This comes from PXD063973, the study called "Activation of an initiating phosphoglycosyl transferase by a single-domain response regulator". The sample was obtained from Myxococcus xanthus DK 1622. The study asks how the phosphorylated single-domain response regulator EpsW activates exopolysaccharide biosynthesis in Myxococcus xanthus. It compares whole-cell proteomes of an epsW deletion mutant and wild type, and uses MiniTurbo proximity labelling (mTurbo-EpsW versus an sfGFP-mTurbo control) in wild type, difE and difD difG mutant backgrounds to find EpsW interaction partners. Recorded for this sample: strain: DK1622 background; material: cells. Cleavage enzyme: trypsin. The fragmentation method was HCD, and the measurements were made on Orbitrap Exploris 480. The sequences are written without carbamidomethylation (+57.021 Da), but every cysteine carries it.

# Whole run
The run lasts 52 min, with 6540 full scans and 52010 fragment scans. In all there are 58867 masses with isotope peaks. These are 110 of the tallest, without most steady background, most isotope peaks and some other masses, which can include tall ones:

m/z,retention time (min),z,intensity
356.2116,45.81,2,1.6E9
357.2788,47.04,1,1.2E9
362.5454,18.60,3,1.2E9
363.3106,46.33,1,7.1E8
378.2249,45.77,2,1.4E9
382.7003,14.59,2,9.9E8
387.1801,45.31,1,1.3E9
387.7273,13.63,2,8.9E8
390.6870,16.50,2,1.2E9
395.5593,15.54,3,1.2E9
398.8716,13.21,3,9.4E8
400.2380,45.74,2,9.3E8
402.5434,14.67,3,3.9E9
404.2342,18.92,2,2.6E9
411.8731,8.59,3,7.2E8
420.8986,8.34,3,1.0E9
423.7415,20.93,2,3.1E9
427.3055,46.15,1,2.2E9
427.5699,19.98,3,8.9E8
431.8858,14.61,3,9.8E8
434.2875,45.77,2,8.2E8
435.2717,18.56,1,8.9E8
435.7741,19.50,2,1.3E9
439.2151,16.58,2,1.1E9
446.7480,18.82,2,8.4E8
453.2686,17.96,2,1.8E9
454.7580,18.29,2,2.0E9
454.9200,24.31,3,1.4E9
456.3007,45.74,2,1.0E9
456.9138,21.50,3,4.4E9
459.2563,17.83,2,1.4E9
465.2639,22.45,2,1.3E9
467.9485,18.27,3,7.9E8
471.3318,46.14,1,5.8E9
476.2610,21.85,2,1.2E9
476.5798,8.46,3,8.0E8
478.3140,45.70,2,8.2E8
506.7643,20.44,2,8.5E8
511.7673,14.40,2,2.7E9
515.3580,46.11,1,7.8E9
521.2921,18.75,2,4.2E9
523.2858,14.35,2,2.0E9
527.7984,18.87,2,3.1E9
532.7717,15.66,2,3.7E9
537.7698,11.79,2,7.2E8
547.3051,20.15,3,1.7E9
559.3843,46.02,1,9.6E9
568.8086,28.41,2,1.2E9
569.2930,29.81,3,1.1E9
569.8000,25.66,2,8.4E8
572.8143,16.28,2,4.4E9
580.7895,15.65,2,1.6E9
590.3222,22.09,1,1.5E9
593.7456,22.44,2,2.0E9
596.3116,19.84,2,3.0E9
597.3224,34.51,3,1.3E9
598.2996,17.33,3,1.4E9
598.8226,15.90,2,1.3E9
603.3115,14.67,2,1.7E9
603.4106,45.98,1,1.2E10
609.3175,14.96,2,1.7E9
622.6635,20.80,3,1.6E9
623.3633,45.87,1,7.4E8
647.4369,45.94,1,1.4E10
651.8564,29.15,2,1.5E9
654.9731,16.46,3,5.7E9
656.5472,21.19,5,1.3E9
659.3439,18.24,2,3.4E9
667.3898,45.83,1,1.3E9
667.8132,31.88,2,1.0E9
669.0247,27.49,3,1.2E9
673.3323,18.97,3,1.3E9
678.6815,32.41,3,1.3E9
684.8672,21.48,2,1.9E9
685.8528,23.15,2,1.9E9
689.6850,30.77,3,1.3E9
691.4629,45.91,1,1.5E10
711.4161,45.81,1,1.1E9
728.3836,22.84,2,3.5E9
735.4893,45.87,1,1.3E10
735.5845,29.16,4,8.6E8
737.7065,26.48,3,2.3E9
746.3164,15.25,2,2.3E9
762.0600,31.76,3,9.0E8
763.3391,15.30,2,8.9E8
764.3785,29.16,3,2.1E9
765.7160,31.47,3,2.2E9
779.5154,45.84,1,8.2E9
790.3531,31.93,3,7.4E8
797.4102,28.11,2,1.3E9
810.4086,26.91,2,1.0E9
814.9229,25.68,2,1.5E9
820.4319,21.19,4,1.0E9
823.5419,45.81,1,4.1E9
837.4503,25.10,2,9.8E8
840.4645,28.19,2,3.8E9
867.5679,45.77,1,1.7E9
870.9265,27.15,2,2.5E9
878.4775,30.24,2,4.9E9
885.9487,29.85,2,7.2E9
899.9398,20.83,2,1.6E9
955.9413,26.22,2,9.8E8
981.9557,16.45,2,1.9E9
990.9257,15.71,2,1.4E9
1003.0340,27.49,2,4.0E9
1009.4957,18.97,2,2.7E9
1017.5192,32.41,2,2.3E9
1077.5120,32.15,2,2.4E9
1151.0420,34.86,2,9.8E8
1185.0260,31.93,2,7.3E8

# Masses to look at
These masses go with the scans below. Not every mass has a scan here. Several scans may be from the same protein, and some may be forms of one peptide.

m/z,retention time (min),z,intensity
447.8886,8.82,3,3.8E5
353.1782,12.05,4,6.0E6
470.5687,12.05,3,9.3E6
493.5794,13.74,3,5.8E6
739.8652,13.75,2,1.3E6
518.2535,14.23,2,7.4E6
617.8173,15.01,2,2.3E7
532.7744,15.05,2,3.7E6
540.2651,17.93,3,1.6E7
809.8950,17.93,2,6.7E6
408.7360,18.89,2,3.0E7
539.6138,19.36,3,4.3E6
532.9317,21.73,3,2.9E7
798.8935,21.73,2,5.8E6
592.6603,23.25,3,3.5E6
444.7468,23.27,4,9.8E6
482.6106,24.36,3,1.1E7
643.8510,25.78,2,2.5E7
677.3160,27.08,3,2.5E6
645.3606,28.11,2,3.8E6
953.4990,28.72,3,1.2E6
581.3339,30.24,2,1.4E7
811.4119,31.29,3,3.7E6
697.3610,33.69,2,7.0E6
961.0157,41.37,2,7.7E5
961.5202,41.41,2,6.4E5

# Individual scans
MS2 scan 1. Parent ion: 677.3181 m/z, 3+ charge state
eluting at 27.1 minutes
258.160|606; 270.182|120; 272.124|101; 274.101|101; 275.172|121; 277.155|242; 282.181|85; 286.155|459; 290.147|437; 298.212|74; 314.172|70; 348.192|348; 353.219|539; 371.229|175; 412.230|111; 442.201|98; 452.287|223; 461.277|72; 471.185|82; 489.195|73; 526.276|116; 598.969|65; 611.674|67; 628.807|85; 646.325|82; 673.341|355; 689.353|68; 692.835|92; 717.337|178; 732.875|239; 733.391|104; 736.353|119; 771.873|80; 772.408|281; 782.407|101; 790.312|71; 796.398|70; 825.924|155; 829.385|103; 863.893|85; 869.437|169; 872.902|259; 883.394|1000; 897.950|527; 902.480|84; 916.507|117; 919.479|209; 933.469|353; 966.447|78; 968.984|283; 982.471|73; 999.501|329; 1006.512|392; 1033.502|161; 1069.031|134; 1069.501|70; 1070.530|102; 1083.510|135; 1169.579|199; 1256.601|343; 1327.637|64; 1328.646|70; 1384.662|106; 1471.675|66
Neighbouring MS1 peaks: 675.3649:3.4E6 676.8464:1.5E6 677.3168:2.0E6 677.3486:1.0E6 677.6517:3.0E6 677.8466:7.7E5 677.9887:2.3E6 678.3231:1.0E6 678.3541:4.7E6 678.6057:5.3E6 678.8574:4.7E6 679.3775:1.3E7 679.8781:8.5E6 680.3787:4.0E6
Fragment ions: y(3) (275.172) | y(4) (412.230) | y(5) (526.276) | y(6) (673.341) | y(7) (772.408) | y(8) (919.479) | y(9) (1006.512) | y(10) (1169.579) | y(11) (1256.601) | y(11)²⁺ (628.807) | y(12) (1327.637) | y(13) (1384.662) | y(13)²⁺ (692.835) | y(14)²⁺ (736.353) | y(15)²⁺ (771.873) | y(16)²⁺ (829.385) | y(17)²⁺ (872.902) | b(2) (286.155) | y(17)-H2O²⁺ (863.893) | a(2) (258.160) | int. SDA (274.101) | y(12) iso1 (1328.646)
Call: VWSDASGASYSFVFNHAGK
Confidence: firm, 99%
Source protein: Uncharacterized protein (MXAN_1783, Q1DBE2)

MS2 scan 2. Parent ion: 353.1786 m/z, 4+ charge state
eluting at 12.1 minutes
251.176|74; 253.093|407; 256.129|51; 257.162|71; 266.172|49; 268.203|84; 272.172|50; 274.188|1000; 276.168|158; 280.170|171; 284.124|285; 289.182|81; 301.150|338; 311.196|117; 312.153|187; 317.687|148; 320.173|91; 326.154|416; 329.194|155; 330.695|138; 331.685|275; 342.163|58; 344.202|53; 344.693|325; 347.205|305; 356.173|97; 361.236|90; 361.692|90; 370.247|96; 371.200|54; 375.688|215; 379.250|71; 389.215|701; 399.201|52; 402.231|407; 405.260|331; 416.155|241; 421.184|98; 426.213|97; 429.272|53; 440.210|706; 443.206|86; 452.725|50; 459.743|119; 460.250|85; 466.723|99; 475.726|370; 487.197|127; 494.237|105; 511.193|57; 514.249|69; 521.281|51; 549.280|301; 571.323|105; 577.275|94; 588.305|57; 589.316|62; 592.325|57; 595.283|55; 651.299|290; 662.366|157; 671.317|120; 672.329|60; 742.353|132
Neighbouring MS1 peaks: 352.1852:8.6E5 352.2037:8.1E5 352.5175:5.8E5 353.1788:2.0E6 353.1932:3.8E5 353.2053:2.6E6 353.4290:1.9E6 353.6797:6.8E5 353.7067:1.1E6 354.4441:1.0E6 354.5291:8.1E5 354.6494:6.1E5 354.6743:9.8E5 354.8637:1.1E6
Fragment ions: y(2) (274.188) | y(3) (389.215) | y(4) (460.250) | b(3) (356.173) | b(6) (651.299) | b(6)²⁺ (326.154) | b(7)²⁺ (375.688) | b(8)²⁺ (440.210) | b(9)²⁺ (475.726) | y(2)-NH3 (257.162) | y(3)-H2O (371.200) | b(9)-H2O²⁺ (466.723) | int. HFTG (443.206)
Call: AHFTGHVEAADVR
Confidence: firm, 99%
Source protein: Uncharacterized protein (MXAN_1783, Q1DBE2)

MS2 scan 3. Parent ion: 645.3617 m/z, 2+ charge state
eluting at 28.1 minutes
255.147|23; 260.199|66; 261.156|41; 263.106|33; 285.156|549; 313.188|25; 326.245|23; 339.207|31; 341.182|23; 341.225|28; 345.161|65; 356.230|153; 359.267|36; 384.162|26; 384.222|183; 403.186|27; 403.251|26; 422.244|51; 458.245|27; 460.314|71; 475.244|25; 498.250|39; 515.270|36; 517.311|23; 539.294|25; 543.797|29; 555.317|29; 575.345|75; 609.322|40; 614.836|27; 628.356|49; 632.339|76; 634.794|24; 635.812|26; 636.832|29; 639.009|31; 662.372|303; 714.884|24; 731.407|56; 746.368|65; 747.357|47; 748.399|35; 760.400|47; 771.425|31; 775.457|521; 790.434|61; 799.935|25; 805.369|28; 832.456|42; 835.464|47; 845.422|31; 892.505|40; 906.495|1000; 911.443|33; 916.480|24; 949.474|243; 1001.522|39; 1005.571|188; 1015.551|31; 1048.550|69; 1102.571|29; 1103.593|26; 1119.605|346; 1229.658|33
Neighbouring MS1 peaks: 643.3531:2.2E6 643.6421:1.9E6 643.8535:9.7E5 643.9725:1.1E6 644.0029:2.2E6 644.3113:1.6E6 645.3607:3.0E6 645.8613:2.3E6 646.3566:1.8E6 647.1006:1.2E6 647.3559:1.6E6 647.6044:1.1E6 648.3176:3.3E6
Fragment ions: y(2) (260.199) | y(3) (359.267) | y(4) (460.314) | y(5) (575.345) | y(6) (662.372) | y(7) (775.457) | y(8) (906.495) | y(9) (1005.571) | y(10) (1119.605) | b(3) (285.156) | b(4) (384.222) | b(5) (515.270) | b(6) (628.356) | y(10)-NH3 (1102.571) | a(4) (356.230) | int. VNV (313.188) | int. NVM (345.161) | int. SDTV (403.186) | int. NVML (458.245)
Call: AVNVMLSDTVLK
Confidence: firm, 99%
Source protein: Adenylate cyclase (MXAN_3956, Q1D5D7)

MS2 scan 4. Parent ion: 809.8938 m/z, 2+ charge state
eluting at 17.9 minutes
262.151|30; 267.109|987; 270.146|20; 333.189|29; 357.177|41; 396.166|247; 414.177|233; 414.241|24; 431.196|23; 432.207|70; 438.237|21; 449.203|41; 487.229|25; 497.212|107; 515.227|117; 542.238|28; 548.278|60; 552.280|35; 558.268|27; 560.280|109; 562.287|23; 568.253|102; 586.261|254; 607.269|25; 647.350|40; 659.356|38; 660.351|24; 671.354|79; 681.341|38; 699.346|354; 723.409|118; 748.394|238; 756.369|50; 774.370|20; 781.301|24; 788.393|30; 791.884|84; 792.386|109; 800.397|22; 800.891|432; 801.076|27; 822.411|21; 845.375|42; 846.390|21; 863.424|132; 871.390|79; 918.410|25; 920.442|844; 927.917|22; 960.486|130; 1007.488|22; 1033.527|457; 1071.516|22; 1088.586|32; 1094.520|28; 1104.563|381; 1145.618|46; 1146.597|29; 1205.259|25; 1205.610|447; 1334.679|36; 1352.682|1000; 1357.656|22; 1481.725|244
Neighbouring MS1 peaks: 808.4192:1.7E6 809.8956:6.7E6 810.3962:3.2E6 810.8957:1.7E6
Fragment ions: y(2) (262.151) | y(3) (333.189) | y(5) (548.278) | y(6) (647.350) | y(7) (748.394) | y(8) (863.424) | y(9) (920.442) | y(10) (1033.527) | y(11) (1104.563) | y(12) (1205.610) | y(13) (1352.682) | y(14) (1481.725) | b(2) (267.109) | b(3) (414.177) | b(4) (515.227) | b(5) (586.261) | b(6) (699.346) | b(7) (756.369) | b(8) (871.390) | b(10) (1071.516) | y(8)-NH3 (846.390) | y(13)-H2O (1334.679) | b(3)-H2O (396.166) | b(4)-H2O (497.212) | b(5)-H2O (568.253) | b(6)-H2O (681.341) | a(4) (487.229) | a(5) (558.268) | a(6) (671.354) | prec-H2O²⁺ (800.891) | int. AIGD (357.177) | int. EFTA (449.203)
Call: HEFTAIGDTVNTASR
Confidence: firm, 99%
Source protein: Adenylate cyclase (MXAN_3956, Q1D5D7)

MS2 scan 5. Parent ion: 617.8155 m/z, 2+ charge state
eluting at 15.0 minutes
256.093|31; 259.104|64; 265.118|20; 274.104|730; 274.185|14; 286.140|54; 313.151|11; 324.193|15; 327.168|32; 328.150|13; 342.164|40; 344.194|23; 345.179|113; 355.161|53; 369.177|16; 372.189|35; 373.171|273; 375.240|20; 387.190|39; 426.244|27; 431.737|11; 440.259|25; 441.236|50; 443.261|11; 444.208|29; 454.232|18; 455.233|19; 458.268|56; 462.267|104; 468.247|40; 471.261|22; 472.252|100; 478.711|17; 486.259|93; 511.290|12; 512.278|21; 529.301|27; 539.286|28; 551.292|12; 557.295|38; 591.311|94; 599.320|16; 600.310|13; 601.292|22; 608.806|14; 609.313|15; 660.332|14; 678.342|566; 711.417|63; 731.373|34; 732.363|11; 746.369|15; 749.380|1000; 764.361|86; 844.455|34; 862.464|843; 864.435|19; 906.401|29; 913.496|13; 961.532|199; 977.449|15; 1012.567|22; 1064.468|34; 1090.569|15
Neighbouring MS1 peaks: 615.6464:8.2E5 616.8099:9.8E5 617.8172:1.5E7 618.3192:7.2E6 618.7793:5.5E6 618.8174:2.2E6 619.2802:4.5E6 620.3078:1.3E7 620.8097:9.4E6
Fragment ions: y(2) (274.185) | y(3) (375.240) | y(4) (462.267) | y(5) (591.311) | y(6) (678.342) | y(7) (749.380) | y(8) (862.464) | y(8)²⁺ (431.737) | y(9) (961.532) | y(10) (1090.569) | b(3) (274.104) | b(4) (373.171) | b(5) (486.259) | b(6) (557.295) | y(6)-H2O (660.332) | y(7)-H2O (731.373) | y(8)-H2O (844.455) | b(3)-H2O (256.093) | b(4)-H2O (355.161) | b(5)-H2O (468.247) | b(6)-H2O (539.286) | a(4) (345.179) | a(6) (529.301) | prec-H2O²⁺ (608.806) | int. GEV (286.140) | prec-H2O²⁺ iso1 (609.313)
Call: SGEVLASESTVR
Confidence: firm, 99%
Source protein: Adenylate cyclase (MXAN_3956, Q1D5D7)
Further peaks fit a co-eluting peptide: SGNLVYEPNNK [z=2] - b(3) (259.104) | b(4) (372.189) | y(4) (472.252) | y(5) (601.292) | y(6) (764.361)

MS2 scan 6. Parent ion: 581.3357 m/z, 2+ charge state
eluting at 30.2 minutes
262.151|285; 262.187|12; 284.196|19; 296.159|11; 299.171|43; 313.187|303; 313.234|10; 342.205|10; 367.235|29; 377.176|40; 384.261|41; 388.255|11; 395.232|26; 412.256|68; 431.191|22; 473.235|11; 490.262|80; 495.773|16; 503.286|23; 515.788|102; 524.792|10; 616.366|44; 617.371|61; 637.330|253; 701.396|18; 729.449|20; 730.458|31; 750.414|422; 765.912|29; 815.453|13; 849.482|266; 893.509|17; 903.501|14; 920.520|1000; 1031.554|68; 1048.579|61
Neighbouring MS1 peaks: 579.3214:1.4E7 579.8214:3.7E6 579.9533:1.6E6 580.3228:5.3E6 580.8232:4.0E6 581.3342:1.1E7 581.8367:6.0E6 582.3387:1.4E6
Fragment ions: y(2) (262.151) | y(3) (377.176) | y(4) (490.262) | y(5) (637.330) | y(6) (750.414) | y(7) (849.482) | y(8) (920.520) | y(9) (1048.579) | y(9)²⁺ (524.792) | b(3) (313.187) | b(4) (412.256) | y(4)-NH3 (473.235) | y(8)-NH3 (903.501) | y(9)-NH3 (1031.554) | y(9)-H2O²⁺ (515.788) | b(3)-NH3 (296.159) | b(4)-NH3 (395.232) | a(4) (384.261) | int. AVL (284.196) | int. QAV (299.171)
Call: IQAVLFLDSR
Confidence: firm, 99%
Source protein: Adenylate cyclase (MXAN_3956, Q1D5D7)

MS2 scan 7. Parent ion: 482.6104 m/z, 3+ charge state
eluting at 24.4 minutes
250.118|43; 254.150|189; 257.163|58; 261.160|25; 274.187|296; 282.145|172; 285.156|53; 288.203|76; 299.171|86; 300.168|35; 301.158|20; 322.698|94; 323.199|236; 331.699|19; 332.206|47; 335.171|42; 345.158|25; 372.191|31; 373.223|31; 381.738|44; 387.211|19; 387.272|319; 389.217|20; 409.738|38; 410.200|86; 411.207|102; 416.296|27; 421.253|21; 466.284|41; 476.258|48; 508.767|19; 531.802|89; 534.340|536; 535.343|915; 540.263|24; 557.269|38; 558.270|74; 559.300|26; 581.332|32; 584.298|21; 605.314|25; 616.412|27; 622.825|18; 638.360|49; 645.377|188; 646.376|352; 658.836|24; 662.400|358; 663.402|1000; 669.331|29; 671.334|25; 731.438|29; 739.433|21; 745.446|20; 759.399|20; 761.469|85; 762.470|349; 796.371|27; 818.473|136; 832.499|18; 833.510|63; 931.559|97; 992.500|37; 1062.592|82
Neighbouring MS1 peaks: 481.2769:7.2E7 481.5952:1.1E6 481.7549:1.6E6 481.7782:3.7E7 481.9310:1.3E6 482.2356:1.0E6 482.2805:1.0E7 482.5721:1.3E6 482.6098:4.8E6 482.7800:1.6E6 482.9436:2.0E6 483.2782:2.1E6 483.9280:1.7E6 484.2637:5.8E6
Against scan 3, this peptide measures about 156.10 Da heavier. Recurring here: scan 3's b(3). Moved by the same mass: scan 3's y(2) to 416.296 (y(3) here), y(4) to 616.412 (y(5) here), y(5) to 731.438 (y(6) here), y(6) to 818.473 (y(7) here), y(7) to 931.559 (y(8) here).
Fragment ions: y(3) (416.296) | y(5) (616.412) | y(6) (731.438) | y(7) (818.473) | y(7)²⁺ (409.738) | y(8) (931.559) | y(8)²⁺ (466.284) | y(9) (1062.592) | y(9)²⁺ (531.802) | y(10)²⁺ (581.332) | y(11)²⁺ (638.360) | b(3) (285.156) | a(3) (257.163)
Call: AVNVMLSDTVLKR
Confidence: good, 90%
Source protein: Adenylate cyclase (MXAN_3956, Q1D5D7)
Further peaks fit a co-eluting peptide: EAVQFLVR [z=2] - y(2) (274.187) | y(3) (387.272) | y(4) (534.340) | y(5) (662.400) | y(6) (761.469) | y(7) (832.499)

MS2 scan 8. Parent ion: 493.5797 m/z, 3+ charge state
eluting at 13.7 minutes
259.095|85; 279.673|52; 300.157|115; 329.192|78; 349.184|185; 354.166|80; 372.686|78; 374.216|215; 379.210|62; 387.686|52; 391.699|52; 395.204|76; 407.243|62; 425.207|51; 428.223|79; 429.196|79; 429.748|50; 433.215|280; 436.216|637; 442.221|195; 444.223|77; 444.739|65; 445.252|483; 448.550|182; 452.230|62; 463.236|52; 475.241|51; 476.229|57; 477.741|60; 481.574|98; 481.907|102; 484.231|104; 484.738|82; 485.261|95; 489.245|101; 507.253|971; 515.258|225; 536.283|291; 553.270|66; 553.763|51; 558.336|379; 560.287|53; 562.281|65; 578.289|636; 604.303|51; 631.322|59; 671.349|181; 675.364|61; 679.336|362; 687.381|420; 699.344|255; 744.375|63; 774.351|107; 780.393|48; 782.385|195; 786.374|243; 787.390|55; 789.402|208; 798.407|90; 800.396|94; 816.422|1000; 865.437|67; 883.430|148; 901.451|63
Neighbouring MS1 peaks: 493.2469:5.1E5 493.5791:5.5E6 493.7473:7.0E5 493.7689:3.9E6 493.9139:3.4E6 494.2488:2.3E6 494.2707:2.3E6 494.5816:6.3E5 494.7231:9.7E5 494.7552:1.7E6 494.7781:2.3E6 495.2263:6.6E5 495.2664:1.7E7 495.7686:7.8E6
Fragment ions: y(3) (349.184) | y(4) (436.216) | y(5) (507.253) | y(6) (578.289) | y(7) (679.336) | y(8) (780.393) | b(4) (407.243) | b(5) (536.283) | b(6) (699.344) | b(7) (800.396) | b(8) (901.451) | y(5)-H2O (489.245) | b(7)-H2O (782.385) | b(7)-H2O²⁺ (391.699) | b(8)-H2O (883.430) | b(8)-H2O²⁺ (442.221) | b(9)-H2O²⁺ (477.741) | a(6) (671.349)
Call: VHGLEYTTAASSSR
Confidence: firm, 99%
Source protein: Adenylate cyclase (MXAN_3956, Q1D5D7)
Further peaks fit a co-eluting peptide: IEGELGAAAR [z=2] - b(3) (300.157) | b(4) (429.196) | y(5) (445.252) | y(6) (558.336) | y(7) (687.381)

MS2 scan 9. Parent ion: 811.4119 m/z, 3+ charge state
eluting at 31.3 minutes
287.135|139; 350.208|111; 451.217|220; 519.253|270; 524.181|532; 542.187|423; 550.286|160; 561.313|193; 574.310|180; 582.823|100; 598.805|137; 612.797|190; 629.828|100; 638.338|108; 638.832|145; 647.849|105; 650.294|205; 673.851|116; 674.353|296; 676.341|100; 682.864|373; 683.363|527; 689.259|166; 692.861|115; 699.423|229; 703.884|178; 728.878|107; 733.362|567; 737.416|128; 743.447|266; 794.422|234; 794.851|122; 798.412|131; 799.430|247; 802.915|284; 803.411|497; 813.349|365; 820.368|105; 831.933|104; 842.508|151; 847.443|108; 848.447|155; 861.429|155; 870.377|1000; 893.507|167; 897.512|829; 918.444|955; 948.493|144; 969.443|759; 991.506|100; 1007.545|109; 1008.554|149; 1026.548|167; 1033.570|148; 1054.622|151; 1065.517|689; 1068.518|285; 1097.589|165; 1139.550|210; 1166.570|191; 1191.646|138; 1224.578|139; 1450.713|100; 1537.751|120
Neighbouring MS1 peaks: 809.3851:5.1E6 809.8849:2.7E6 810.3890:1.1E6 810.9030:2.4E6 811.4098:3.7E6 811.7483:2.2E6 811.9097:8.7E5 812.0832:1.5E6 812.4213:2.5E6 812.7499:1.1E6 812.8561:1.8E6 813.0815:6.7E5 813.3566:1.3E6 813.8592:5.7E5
Fragment ions: y(5) (519.253) | y(6) (650.294) | y(7) (813.349) | y(8) (870.377) | y(9) (969.443) | y(10) (1068.518) | y(11) (1139.550) | b(7) (737.416) | b(9) (893.507) | b(10) (1007.545) | y(2)-NH3 (287.135) | b(4)-NH3 (451.217) | b(5)-NH3 (550.286)
Call: QPIEVGIGVNTGQAVVGYMGSAER
Confidence: good, 90%
Source protein: Adenylate cyclase (MXAN_3956, Q1D5D7)

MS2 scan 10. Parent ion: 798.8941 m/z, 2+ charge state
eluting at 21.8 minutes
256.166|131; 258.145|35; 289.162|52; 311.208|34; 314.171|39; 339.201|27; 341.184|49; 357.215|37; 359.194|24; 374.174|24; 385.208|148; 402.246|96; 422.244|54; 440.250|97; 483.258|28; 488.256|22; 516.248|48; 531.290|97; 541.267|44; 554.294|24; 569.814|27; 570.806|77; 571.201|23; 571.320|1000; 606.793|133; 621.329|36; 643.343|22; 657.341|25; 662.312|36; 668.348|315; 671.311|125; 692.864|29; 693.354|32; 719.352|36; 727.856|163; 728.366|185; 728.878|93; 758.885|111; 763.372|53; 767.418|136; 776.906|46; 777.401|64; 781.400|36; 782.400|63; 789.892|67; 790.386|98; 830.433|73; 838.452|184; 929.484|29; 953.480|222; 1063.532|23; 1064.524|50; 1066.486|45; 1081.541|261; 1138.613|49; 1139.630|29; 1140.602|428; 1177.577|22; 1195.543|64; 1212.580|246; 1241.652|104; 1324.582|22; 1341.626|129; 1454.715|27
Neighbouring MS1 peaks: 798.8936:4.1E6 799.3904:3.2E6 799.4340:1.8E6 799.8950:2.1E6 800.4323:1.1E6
Fragment ions: y(2) (289.162) | y(3) (402.246) | y(4) (531.290) | y(5) (668.348) | y(6) (767.418) | y(7) (838.452) | y(8) (953.480) | y(9) (1081.541) | y(10) (1212.580) | y(10)²⁺ (606.793) | y(11) (1341.626) | y(11)²⁺ (671.311) | y(12) (1454.715) | y(12)²⁺ (727.856) | y(13)²⁺ (763.372) | b(3) (256.166) | b(4) (385.208) | b(5) (516.248) | b(11) (1195.543) | y(9)-H2O (1063.532) | y(11)-H2O²⁺ (662.312) | a(4) (357.215) | a(5) (488.256) | prec-H2O²⁺ (789.892) | prec-NH3²⁺ (790.386) | int. ALE (314.171) | int. LEM (374.174)
Call: AALEMQDAVHELNR
Confidence: firm, 99%
Source protein: Adenylate cyclase (MXAN_3956, Q1D5D7)

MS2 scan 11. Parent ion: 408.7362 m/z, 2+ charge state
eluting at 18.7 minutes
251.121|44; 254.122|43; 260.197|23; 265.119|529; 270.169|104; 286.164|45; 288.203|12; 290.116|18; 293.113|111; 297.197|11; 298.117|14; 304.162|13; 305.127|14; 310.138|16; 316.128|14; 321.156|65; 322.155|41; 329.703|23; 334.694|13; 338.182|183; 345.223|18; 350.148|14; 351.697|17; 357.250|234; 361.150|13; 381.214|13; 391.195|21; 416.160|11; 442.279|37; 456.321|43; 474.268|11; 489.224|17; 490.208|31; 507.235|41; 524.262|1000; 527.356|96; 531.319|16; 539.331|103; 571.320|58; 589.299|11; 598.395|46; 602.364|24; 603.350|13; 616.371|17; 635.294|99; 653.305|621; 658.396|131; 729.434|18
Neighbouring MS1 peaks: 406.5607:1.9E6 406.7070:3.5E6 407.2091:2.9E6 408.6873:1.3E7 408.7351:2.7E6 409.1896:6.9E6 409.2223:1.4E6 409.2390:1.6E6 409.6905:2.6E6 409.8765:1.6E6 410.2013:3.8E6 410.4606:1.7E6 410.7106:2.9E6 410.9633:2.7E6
Fragment ions: y(2) (260.197) | y(3) (357.250) | y(4) (456.321) | y(5) (527.356) | y(6) (658.396) | y(6)²⁺ (329.703) | y(7) (729.434) | b(3) (290.116) | b(4) (361.150)
Call: SAMAVPLK
Confidence: good, 90%
Source protein: Adenylate cyclase (MXAN_3956, Q1D5D7)

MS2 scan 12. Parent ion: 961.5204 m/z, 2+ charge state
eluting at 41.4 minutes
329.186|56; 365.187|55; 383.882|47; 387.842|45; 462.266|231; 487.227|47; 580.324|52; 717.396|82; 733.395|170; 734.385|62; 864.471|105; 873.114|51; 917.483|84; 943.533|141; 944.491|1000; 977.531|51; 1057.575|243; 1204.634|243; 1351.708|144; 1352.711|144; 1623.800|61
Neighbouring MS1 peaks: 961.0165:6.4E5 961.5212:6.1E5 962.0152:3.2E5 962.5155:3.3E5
Fragment ions: y(3) (365.187) | y(7) (733.395) | y(9) (944.491) | y(10) (1057.575) | y(11) (1204.634) | y(12) (1351.708) | b(7) (717.396) | b(8) (864.471) | y(12) iso1 (1352.711)
Call: ALLGSQFFIPNPASLMSK at M+1
Confidence: good, 90%
Source protein: Uncharacterized protein (MXAN_1783, Q1DBE2)

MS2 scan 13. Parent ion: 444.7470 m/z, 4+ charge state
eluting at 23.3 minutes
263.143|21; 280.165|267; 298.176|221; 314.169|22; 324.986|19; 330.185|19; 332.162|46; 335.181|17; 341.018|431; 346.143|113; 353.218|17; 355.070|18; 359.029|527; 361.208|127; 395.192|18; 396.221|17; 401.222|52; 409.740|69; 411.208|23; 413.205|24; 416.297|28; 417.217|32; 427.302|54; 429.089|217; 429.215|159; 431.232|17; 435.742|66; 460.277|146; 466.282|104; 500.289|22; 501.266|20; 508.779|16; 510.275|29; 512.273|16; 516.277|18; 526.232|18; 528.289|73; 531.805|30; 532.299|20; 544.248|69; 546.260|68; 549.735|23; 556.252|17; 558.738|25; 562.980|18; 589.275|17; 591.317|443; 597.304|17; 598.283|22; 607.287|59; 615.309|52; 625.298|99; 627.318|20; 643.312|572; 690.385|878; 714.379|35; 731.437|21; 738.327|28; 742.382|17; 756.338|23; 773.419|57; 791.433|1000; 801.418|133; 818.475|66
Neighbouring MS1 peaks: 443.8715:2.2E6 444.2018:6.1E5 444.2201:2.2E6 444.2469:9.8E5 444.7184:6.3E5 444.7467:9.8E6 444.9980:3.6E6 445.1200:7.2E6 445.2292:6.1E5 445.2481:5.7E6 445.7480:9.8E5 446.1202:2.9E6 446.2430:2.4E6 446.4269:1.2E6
Relative to scan 7, the neutral mass is about 330.15 Da heavier. Shared peaks include scan 7's y(3), y(6), y(7), y(7)²⁺, y(8)²⁺ and y(9)²⁺. Shifted by that mass: scan 7's b(3) to 615.309 (b(6) here).
Fragment ions: y(3) (416.297) | y(6) (731.437) | y(7) (818.475) | y(7)²⁺ (409.740) | y(8)²⁺ (466.282) | y(9)²⁺ (531.805) | b(5) (501.266) | b(6) (615.309) | b(7) (714.379) | y(7)-NH3²⁺ (401.222) | b(6)-H2O (597.304) | b(6)-NH3 (598.283)
Call: SDKAVNVMLSDTVLKR
Confidence: good, 90%
Source protein: Adenylate cyclase (MXAN_3956, Q1D5D7)

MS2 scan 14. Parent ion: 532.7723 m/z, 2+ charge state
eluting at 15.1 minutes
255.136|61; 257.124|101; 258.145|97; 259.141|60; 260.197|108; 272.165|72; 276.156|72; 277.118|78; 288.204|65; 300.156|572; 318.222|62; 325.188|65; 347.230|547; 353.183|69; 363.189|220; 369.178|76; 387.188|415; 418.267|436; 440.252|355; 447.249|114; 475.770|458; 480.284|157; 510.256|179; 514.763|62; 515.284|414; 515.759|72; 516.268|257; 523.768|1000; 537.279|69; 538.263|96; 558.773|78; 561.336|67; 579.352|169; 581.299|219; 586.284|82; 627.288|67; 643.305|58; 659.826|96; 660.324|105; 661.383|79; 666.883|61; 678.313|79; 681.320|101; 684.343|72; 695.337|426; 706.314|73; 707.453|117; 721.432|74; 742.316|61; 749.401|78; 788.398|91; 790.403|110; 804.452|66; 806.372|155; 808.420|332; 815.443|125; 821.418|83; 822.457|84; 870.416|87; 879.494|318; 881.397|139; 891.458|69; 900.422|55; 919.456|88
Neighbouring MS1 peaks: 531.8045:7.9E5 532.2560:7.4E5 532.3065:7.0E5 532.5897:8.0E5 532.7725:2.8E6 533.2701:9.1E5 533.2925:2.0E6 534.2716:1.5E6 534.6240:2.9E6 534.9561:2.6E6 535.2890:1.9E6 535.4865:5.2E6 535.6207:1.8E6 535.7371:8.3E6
Fragment ions: y(2) (276.156) | y(3) (363.189) | y(4) (510.256) | y(5) (581.299) | y(6) (695.337) | y(7) (808.420) | b(2) (257.124) | y(2)-H2O (258.145) | y(6)-NH3 (678.313) | y(7)-H2O (790.403) | y(8)-NH3 (919.456) | b(3)-NH3 (353.183) | b(5)-H2O (537.279) | b(5)-NH3 (538.263) | b(6)-H2O (684.343) | b(8)-H2O (900.422) | prec-H2O²⁺ (523.768)
Call: QQINAFSEK
Confidence: firm, 99%
Source protein: Adenylate cyclase (MXAN_3956, Q1D5D7)

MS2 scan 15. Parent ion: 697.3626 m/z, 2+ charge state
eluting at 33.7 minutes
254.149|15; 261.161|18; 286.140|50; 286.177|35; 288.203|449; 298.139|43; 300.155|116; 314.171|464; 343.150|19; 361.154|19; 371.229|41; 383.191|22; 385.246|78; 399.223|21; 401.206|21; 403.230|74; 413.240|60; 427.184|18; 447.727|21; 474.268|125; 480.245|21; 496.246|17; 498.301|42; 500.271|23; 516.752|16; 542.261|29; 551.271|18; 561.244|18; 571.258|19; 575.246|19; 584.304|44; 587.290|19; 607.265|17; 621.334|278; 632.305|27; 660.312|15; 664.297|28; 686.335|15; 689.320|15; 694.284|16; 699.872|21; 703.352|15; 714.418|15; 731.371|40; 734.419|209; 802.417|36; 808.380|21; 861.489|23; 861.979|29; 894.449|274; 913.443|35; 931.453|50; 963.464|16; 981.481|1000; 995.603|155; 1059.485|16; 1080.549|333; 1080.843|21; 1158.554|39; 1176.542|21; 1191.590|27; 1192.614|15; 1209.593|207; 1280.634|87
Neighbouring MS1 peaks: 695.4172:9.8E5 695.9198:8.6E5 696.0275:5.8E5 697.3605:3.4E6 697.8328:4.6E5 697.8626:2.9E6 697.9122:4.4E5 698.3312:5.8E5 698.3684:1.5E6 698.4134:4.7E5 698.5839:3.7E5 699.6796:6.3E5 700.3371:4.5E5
Fragment ions: y(2) (288.203) | y(3) (403.230) | y(4) (474.268) | y(5) (621.334) | y(6) (734.419) | y(7) (894.449) | y(7)²⁺ (447.727) | y(8) (981.481) | y(9) (1080.549) | y(10) (1209.593) | y(11) (1280.634) | b(3) (314.171) | b(4) (413.240) | b(5) (500.271) | y(8)-H2O (963.464) | y(10)-H2O (1191.590) | y(11)-NH3²⁺ (632.305) | a(3) (286.177) | a(4) (385.246) | int. LF (261.161) | int. AEV (300.155) | int. SCL (361.154)
Call: LAEVSCLFADIR
Confidence: firm, 99%
Source protein: Adenylate cyclase (MXAN_3956, Q1D5D7)

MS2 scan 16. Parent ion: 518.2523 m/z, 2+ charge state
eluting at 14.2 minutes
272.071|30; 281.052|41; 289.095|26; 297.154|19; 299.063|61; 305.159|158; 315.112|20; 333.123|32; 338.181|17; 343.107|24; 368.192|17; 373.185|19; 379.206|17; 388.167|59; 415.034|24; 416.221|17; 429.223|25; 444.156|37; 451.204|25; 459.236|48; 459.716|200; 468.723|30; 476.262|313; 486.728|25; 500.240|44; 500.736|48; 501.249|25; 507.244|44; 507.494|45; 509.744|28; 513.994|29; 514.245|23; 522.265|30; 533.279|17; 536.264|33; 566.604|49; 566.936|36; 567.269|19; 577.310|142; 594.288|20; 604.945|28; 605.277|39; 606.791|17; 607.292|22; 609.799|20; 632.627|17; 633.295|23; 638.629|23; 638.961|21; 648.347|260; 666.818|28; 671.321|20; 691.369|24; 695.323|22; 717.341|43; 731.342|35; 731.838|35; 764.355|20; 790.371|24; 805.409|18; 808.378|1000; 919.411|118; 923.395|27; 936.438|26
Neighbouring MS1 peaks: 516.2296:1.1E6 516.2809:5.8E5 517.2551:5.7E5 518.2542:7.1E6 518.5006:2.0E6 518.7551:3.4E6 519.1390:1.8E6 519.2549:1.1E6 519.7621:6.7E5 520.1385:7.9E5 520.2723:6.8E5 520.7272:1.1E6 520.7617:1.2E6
Fragment ions: y(3) (379.206) | y(4) (476.262) | y(5) (577.310) | y(6) (648.347) | y(7) (808.378) | y(8) (936.438) | y(8)²⁺ (468.723) | b(3) (388.167) | y(2)-NH3 (305.159) | y(4)-NH3 (459.236) | y(7)-H2O (790.371) | y(8)-NH3 (919.411) | y(8)-H2O²⁺ (459.716) | prec-NH3²⁺ (509.744) | int. QC (289.095) | int. CAT-H2O (315.112) | int. CAT (333.123)
Call: VQCATPGFR
Confidence: good, 90%
Source protein: Uncharacterized protein (MXAN_1783, Q1DBE2)

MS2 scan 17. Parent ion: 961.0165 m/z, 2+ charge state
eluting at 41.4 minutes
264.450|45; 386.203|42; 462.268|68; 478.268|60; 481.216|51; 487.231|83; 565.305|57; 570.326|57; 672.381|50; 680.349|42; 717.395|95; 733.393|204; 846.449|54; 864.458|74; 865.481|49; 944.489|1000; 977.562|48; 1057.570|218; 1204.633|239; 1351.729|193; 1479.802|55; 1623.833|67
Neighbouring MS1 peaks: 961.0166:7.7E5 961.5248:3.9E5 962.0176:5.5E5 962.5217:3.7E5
Fragment ions: y(4) (478.268) | y(5) (565.305) | y(7) (733.393) | y(9) (944.489) | y(10) (1057.570) | y(11) (1204.633) | y(12) (1351.729) | y(15) (1623.833) | b(6) (570.326) | b(7) (717.395) | b(8) (864.458) | b(9) (977.562) | b(8)-H2O (846.449) | int. LGSQ (386.203)
Call: ALLGSQFFIPNPASLMSK
Confidence: good, 90%
Source protein: Uncharacterized protein (MXAN_1783, Q1DBE2)

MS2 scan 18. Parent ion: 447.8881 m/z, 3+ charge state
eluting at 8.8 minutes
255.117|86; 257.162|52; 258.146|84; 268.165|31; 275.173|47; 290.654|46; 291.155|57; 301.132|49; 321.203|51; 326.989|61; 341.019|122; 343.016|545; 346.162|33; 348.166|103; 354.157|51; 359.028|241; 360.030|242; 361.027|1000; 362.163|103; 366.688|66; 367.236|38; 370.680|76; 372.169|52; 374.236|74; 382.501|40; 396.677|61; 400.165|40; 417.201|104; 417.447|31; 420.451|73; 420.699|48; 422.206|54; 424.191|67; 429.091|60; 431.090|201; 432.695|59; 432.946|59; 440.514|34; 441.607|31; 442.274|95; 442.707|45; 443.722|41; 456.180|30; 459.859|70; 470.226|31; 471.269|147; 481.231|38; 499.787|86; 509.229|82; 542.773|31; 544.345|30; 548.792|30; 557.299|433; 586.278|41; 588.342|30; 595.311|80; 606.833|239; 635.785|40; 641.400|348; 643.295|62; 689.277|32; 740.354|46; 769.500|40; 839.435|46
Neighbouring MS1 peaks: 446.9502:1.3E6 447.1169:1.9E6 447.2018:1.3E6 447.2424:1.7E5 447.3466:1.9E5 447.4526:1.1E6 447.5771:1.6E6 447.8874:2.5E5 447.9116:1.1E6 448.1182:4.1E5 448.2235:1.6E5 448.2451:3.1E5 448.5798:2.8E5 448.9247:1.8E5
Fragment ions: y(5) (471.269) | b(3) (346.162) | b(6) (643.295) | b(7) (740.354) | b(7)²⁺ (370.680)
Call: AHHPEAPMPGAAR
Confidence: speculative, 30%
Source protein: Adventurous gliding motility protein AgmJ (agmJ, Q1CYY5), if the peptide is right

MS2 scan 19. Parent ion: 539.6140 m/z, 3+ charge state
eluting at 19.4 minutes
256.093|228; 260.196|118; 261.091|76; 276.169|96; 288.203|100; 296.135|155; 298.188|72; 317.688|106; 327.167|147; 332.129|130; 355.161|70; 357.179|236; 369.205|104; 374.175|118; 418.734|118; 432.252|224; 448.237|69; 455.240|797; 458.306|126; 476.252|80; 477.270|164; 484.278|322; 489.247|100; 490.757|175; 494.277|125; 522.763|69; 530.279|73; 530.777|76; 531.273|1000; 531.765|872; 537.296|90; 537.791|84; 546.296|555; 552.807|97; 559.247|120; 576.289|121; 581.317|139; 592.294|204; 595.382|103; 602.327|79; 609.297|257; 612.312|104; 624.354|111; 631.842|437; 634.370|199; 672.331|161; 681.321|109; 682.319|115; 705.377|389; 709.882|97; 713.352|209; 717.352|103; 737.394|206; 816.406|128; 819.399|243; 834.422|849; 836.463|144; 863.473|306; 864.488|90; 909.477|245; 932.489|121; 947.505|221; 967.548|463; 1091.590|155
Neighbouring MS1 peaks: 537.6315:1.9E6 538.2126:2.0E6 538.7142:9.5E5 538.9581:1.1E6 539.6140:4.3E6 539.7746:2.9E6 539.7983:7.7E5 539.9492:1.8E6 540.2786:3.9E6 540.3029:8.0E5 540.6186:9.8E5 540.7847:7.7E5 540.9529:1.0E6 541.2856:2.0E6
Fragment ions: y(4) (458.306) | y(5)²⁺ (298.188) | y(8) (967.548) | y(8)²⁺ (484.278) | y(9)²⁺ (552.807) | y(10)²⁺ (581.317) | y(11)²⁺ (631.842) | y(13)²⁺ (709.882) | b(3) (256.093) | b(4) (355.161) | b(8)²⁺ (374.175) | b(13)²⁺ (672.331) | b(14)-NH3²⁺ (713.352) | a(4) (327.167)
Call: TN[-17.0265]GVTGHPFQHALVR
Confidence: fair, 75%
Source protein: Uncharacterized protein (MXAN_1783, Q1DBE2), if the peptide is right

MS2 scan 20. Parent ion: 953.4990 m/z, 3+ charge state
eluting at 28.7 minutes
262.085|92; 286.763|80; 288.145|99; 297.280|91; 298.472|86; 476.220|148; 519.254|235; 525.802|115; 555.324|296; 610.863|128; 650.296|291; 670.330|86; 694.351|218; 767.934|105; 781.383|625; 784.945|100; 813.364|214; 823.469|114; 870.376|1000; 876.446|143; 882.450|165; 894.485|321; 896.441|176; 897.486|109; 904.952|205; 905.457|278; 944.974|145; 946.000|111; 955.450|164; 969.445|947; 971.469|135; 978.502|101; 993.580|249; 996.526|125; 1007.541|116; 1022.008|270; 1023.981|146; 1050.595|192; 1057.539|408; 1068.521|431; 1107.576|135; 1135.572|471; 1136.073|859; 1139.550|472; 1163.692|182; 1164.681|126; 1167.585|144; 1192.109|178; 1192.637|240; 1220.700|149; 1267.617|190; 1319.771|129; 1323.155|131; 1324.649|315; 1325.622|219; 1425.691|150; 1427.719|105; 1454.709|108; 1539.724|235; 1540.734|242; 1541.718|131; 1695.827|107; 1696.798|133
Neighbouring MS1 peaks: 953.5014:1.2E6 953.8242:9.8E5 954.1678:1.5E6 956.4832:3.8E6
Compared with scan 9, this peptide measures about 426.26 Da heavier. Recurring here: scan 9's y(5), y(6), y(7), y(8), y(9), y(10) and y(11). Moved by the same mass: that scan's b(7) to 1163.692 (b(12) here), b(9) to 1319.771 (b(14) here).
Fragment ions: y(5) (519.254) | y(6) (650.296) | y(7) (813.364) | y(8) (870.376) | y(9) (969.445) | y(10) (1068.521) | y(11) (1139.550) | y(12) (1267.617) | y(13) (1324.649) | y(14) (1425.691) | y(15) (1539.724) | y(17) (1695.827) | y(18)²⁺ (904.952) | b(6) (555.324) | b(10) (993.580) | b(11) (1050.595) | b(11)²⁺ (525.802) | b(12) (1163.692) | b(13) (1220.700) | b(13)²⁺ (610.863) | b(14) (1319.771) | b(16)²⁺ (767.934) | y(9)-H2O²⁺ (476.220) | y(18)-NH3²⁺ (896.441) | y(18)²⁺ iso1 (905.457) | y(15) iso1 (1540.734)
Call: VAAGKQPIEVGIGVNTGQAVVGYMGSAER
Confidence: firm, 99%
Source protein: Adenylate cyclase (MXAN_3956, Q1D5D7)

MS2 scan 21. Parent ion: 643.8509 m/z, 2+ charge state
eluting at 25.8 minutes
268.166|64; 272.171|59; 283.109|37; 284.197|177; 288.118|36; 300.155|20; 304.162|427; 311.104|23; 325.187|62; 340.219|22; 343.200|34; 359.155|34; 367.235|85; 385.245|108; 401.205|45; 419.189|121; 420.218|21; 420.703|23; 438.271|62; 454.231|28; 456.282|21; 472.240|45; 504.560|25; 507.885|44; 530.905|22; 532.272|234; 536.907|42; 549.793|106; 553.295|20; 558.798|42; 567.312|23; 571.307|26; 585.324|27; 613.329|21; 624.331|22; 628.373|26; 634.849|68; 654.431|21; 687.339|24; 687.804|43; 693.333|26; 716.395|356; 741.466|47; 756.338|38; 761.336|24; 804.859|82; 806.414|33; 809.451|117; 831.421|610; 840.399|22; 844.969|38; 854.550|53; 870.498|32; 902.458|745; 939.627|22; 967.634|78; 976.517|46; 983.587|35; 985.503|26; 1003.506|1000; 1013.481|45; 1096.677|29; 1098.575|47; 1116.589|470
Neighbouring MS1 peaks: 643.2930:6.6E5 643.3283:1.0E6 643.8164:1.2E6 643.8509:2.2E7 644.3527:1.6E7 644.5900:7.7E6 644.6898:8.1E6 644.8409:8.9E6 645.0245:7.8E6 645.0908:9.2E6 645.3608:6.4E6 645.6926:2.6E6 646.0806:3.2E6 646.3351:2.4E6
Fragment ions: y(2) (304.162) | y(3) (419.189) | y(4) (532.272) | y(6) (716.395) | y(7) (831.421) | y(8) (902.458) | y(9) (1003.506) | y(10) (1116.589) | y(10)²⁺ (558.798) | b(3) (284.197) | b(4) (385.245) | b(5) (456.282) | b(6) (571.307) | y(9)-H2O (985.503) | y(10)-H2O (1098.575) | y(10)-H2O²⁺ (549.793) | b(4)-H2O (367.235) | b(5)-H2O (438.271) | b(6)-H2O (553.295) | b(7)-H2O (624.331) | prec-H2O²⁺ (634.849) | int. TAD (288.118) | int. DAI (300.155) | int. TADA (359.155) | int. LTAD (401.205)
Call: AVLTADAIIDER
Confidence: firm, 99%
Source protein: Adenylate cyclase (MXAN_3956, Q1D5D7)
Further peaks fit a co-eluting peptide: RLSGLTLLLPHGYEGQGPEHSSAR [z=4] - y(4) (420.218) | b(7) (741.466) | y(8) (840.399) | b(8) (854.550) | b(9) (967.634)

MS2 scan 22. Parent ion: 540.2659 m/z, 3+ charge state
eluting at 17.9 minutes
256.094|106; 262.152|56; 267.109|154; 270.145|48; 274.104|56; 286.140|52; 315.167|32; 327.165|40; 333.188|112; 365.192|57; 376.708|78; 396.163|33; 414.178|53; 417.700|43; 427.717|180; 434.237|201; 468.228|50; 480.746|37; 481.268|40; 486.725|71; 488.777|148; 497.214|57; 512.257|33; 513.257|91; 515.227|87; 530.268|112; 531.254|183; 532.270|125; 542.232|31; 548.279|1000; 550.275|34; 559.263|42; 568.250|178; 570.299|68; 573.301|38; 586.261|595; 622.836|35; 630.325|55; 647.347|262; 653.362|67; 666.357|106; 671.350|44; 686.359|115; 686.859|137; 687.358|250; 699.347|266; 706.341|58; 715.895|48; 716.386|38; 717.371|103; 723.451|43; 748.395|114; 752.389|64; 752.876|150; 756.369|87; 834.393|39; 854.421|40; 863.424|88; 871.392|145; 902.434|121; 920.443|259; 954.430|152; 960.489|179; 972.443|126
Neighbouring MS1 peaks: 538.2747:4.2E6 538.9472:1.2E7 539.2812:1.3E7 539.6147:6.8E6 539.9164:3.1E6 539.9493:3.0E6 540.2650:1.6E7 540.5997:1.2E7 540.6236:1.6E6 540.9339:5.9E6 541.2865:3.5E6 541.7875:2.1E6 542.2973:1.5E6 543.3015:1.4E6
Same neutral mass as scan 4, in a different charge state and at about the same time. Recurring here: that scan's b(8), y(2), y(3), y(5), y(6), y(7), y(8) and y(9).
Fragment ions: y(2) (262.152) | y(3) (333.188) | y(4) (434.237) | y(5) (548.279) | y(6) (647.347) | y(7) (748.395) | y(8) (863.424) | y(9) (920.443) | b(2) (267.109) | b(3) (414.178) | b(4) (515.227) | b(5) (586.261) | b(6) (699.347) | b(7) (756.369) | b(8) (871.392) | b(9) (972.443) | b(9)²⁺ (486.725) | y(5)-H2O (530.268) | y(5)-NH3 (531.254) | y(6)-NH3 (630.325) | y(9)-H2O (902.434) | b(3)-H2O (396.163) | b(4)-H2O (497.214) | b(5)-H2O (568.250) | b(9)-H2O (954.430) | a(6) (671.350) | int. GDT-H2O (256.094) | int. GDT (274.104) | int. IGD (286.140) | int. TVN (315.167)
Call: HEFTAIGDTVNTASR
Confidence: firm, 99%
Source protein: Adenylate cyclase (MXAN_3956, Q1D5D7)

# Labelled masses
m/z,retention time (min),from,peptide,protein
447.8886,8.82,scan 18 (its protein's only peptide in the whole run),AHHPEAPMPGAAR (only a guess),"agmJ, if the peptide is right (rests on one peptide)"
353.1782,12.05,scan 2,AHFTGHVEAADVR,Uncharacterized protein (Q1DBE2)
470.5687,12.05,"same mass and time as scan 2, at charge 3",AHFTGHVEAADVR,Uncharacterized protein (Q1DBE2)
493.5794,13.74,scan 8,VHGLEYTTAASSSR,Adenylate cyclase (Q1D5D7)
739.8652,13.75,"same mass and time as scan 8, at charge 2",VHGLEYTTAASSSR,Adenylate cyclase (Q1D5D7)
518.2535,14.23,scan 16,VQCATPGFR,Uncharacterized protein (Q1DBE2)
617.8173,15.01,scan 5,SGEVLASESTVR,Adenylate cyclase (Q1D5D7)
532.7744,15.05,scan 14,QQINAFSEK,Adenylate cyclase (Q1D5D7)
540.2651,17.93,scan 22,HEFTAIGDTVNTASR,Adenylate cyclase (Q1D5D7)
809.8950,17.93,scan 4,HEFTAIGDTVNTASR,Adenylate cyclase (Q1D5D7)
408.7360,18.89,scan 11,SAMAVPLK,Adenylate cyclase (Q1D5D7)
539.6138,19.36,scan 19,TN[-17.0265]GVTGHPFQHALVR (uncertain),"Uncharacterized protein (Q1DBE2), if the peptide is right"
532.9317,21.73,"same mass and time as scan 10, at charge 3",AALEMQDAVHELNR,Adenylate cyclase (Q1D5D7)
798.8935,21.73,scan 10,AALEMQDAVHELNR,Adenylate cyclase (Q1D5D7)
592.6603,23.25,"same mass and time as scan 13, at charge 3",SDKAVNVMLSDTVLKR,Adenylate cyclase (Q1D5D7)
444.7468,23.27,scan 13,SDKAVNVMLSDTVLKR,Adenylate cyclase (Q1D5D7)
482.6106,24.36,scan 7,AVNVMLSDTVLKR,Adenylate cyclase (Q1D5D7)
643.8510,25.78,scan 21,AVLTADAIIDER,Adenylate cyclase (Q1D5D7)
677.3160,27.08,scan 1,VWSDASGASYSFVFNHAGK,Uncharacterized protein (Q1DBE2)
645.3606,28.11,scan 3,AVNVMLSDTVLK,Adenylate cyclase (Q1D5D7)
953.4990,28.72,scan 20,VAAGKQPIEVGIGVNTGQAVVGYMGSAER,Adenylate cyclase (Q1D5D7)
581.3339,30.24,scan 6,IQAVLFLDSR,Adenylate cyclase (Q1D5D7)
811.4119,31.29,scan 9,QPIEVGIGVNTGQAVVGYMGSAER,Adenylate cyclase (Q1D5D7)
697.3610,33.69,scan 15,LAEVSCLFADIR,Adenylate cyclase (Q1D5D7)
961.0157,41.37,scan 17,ALLGSQFFIPNPASLMSK,Uncharacterized protein (Q1DBE2)
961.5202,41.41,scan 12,ALLGSQFFIPNPASLMSK at M+1,Uncharacterized protein (Q1DBE2)

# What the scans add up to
- Scans 1, 2, 12, 16 and 17: 4 peptides of Uncharacterized protein (MXAN_1783, Q1DBE2). These scans cover residues 42-69, 157-174 and 185-197 of its 252 residues. Scan 19 may belong here too.
- Scans 3, 4, 5, 6, 7, 8, 9, 10, 11, 13, 14, 15, 20, 21 and 22: 14 peptides of Adenylate cyclase (MXAN_3956, Q1D5D7). These scans cover residues 245-260, 267-278, 292-299, 304-322, 382-393, 457-470, 473-516, 523-534 and 562-575 of its 577 residues.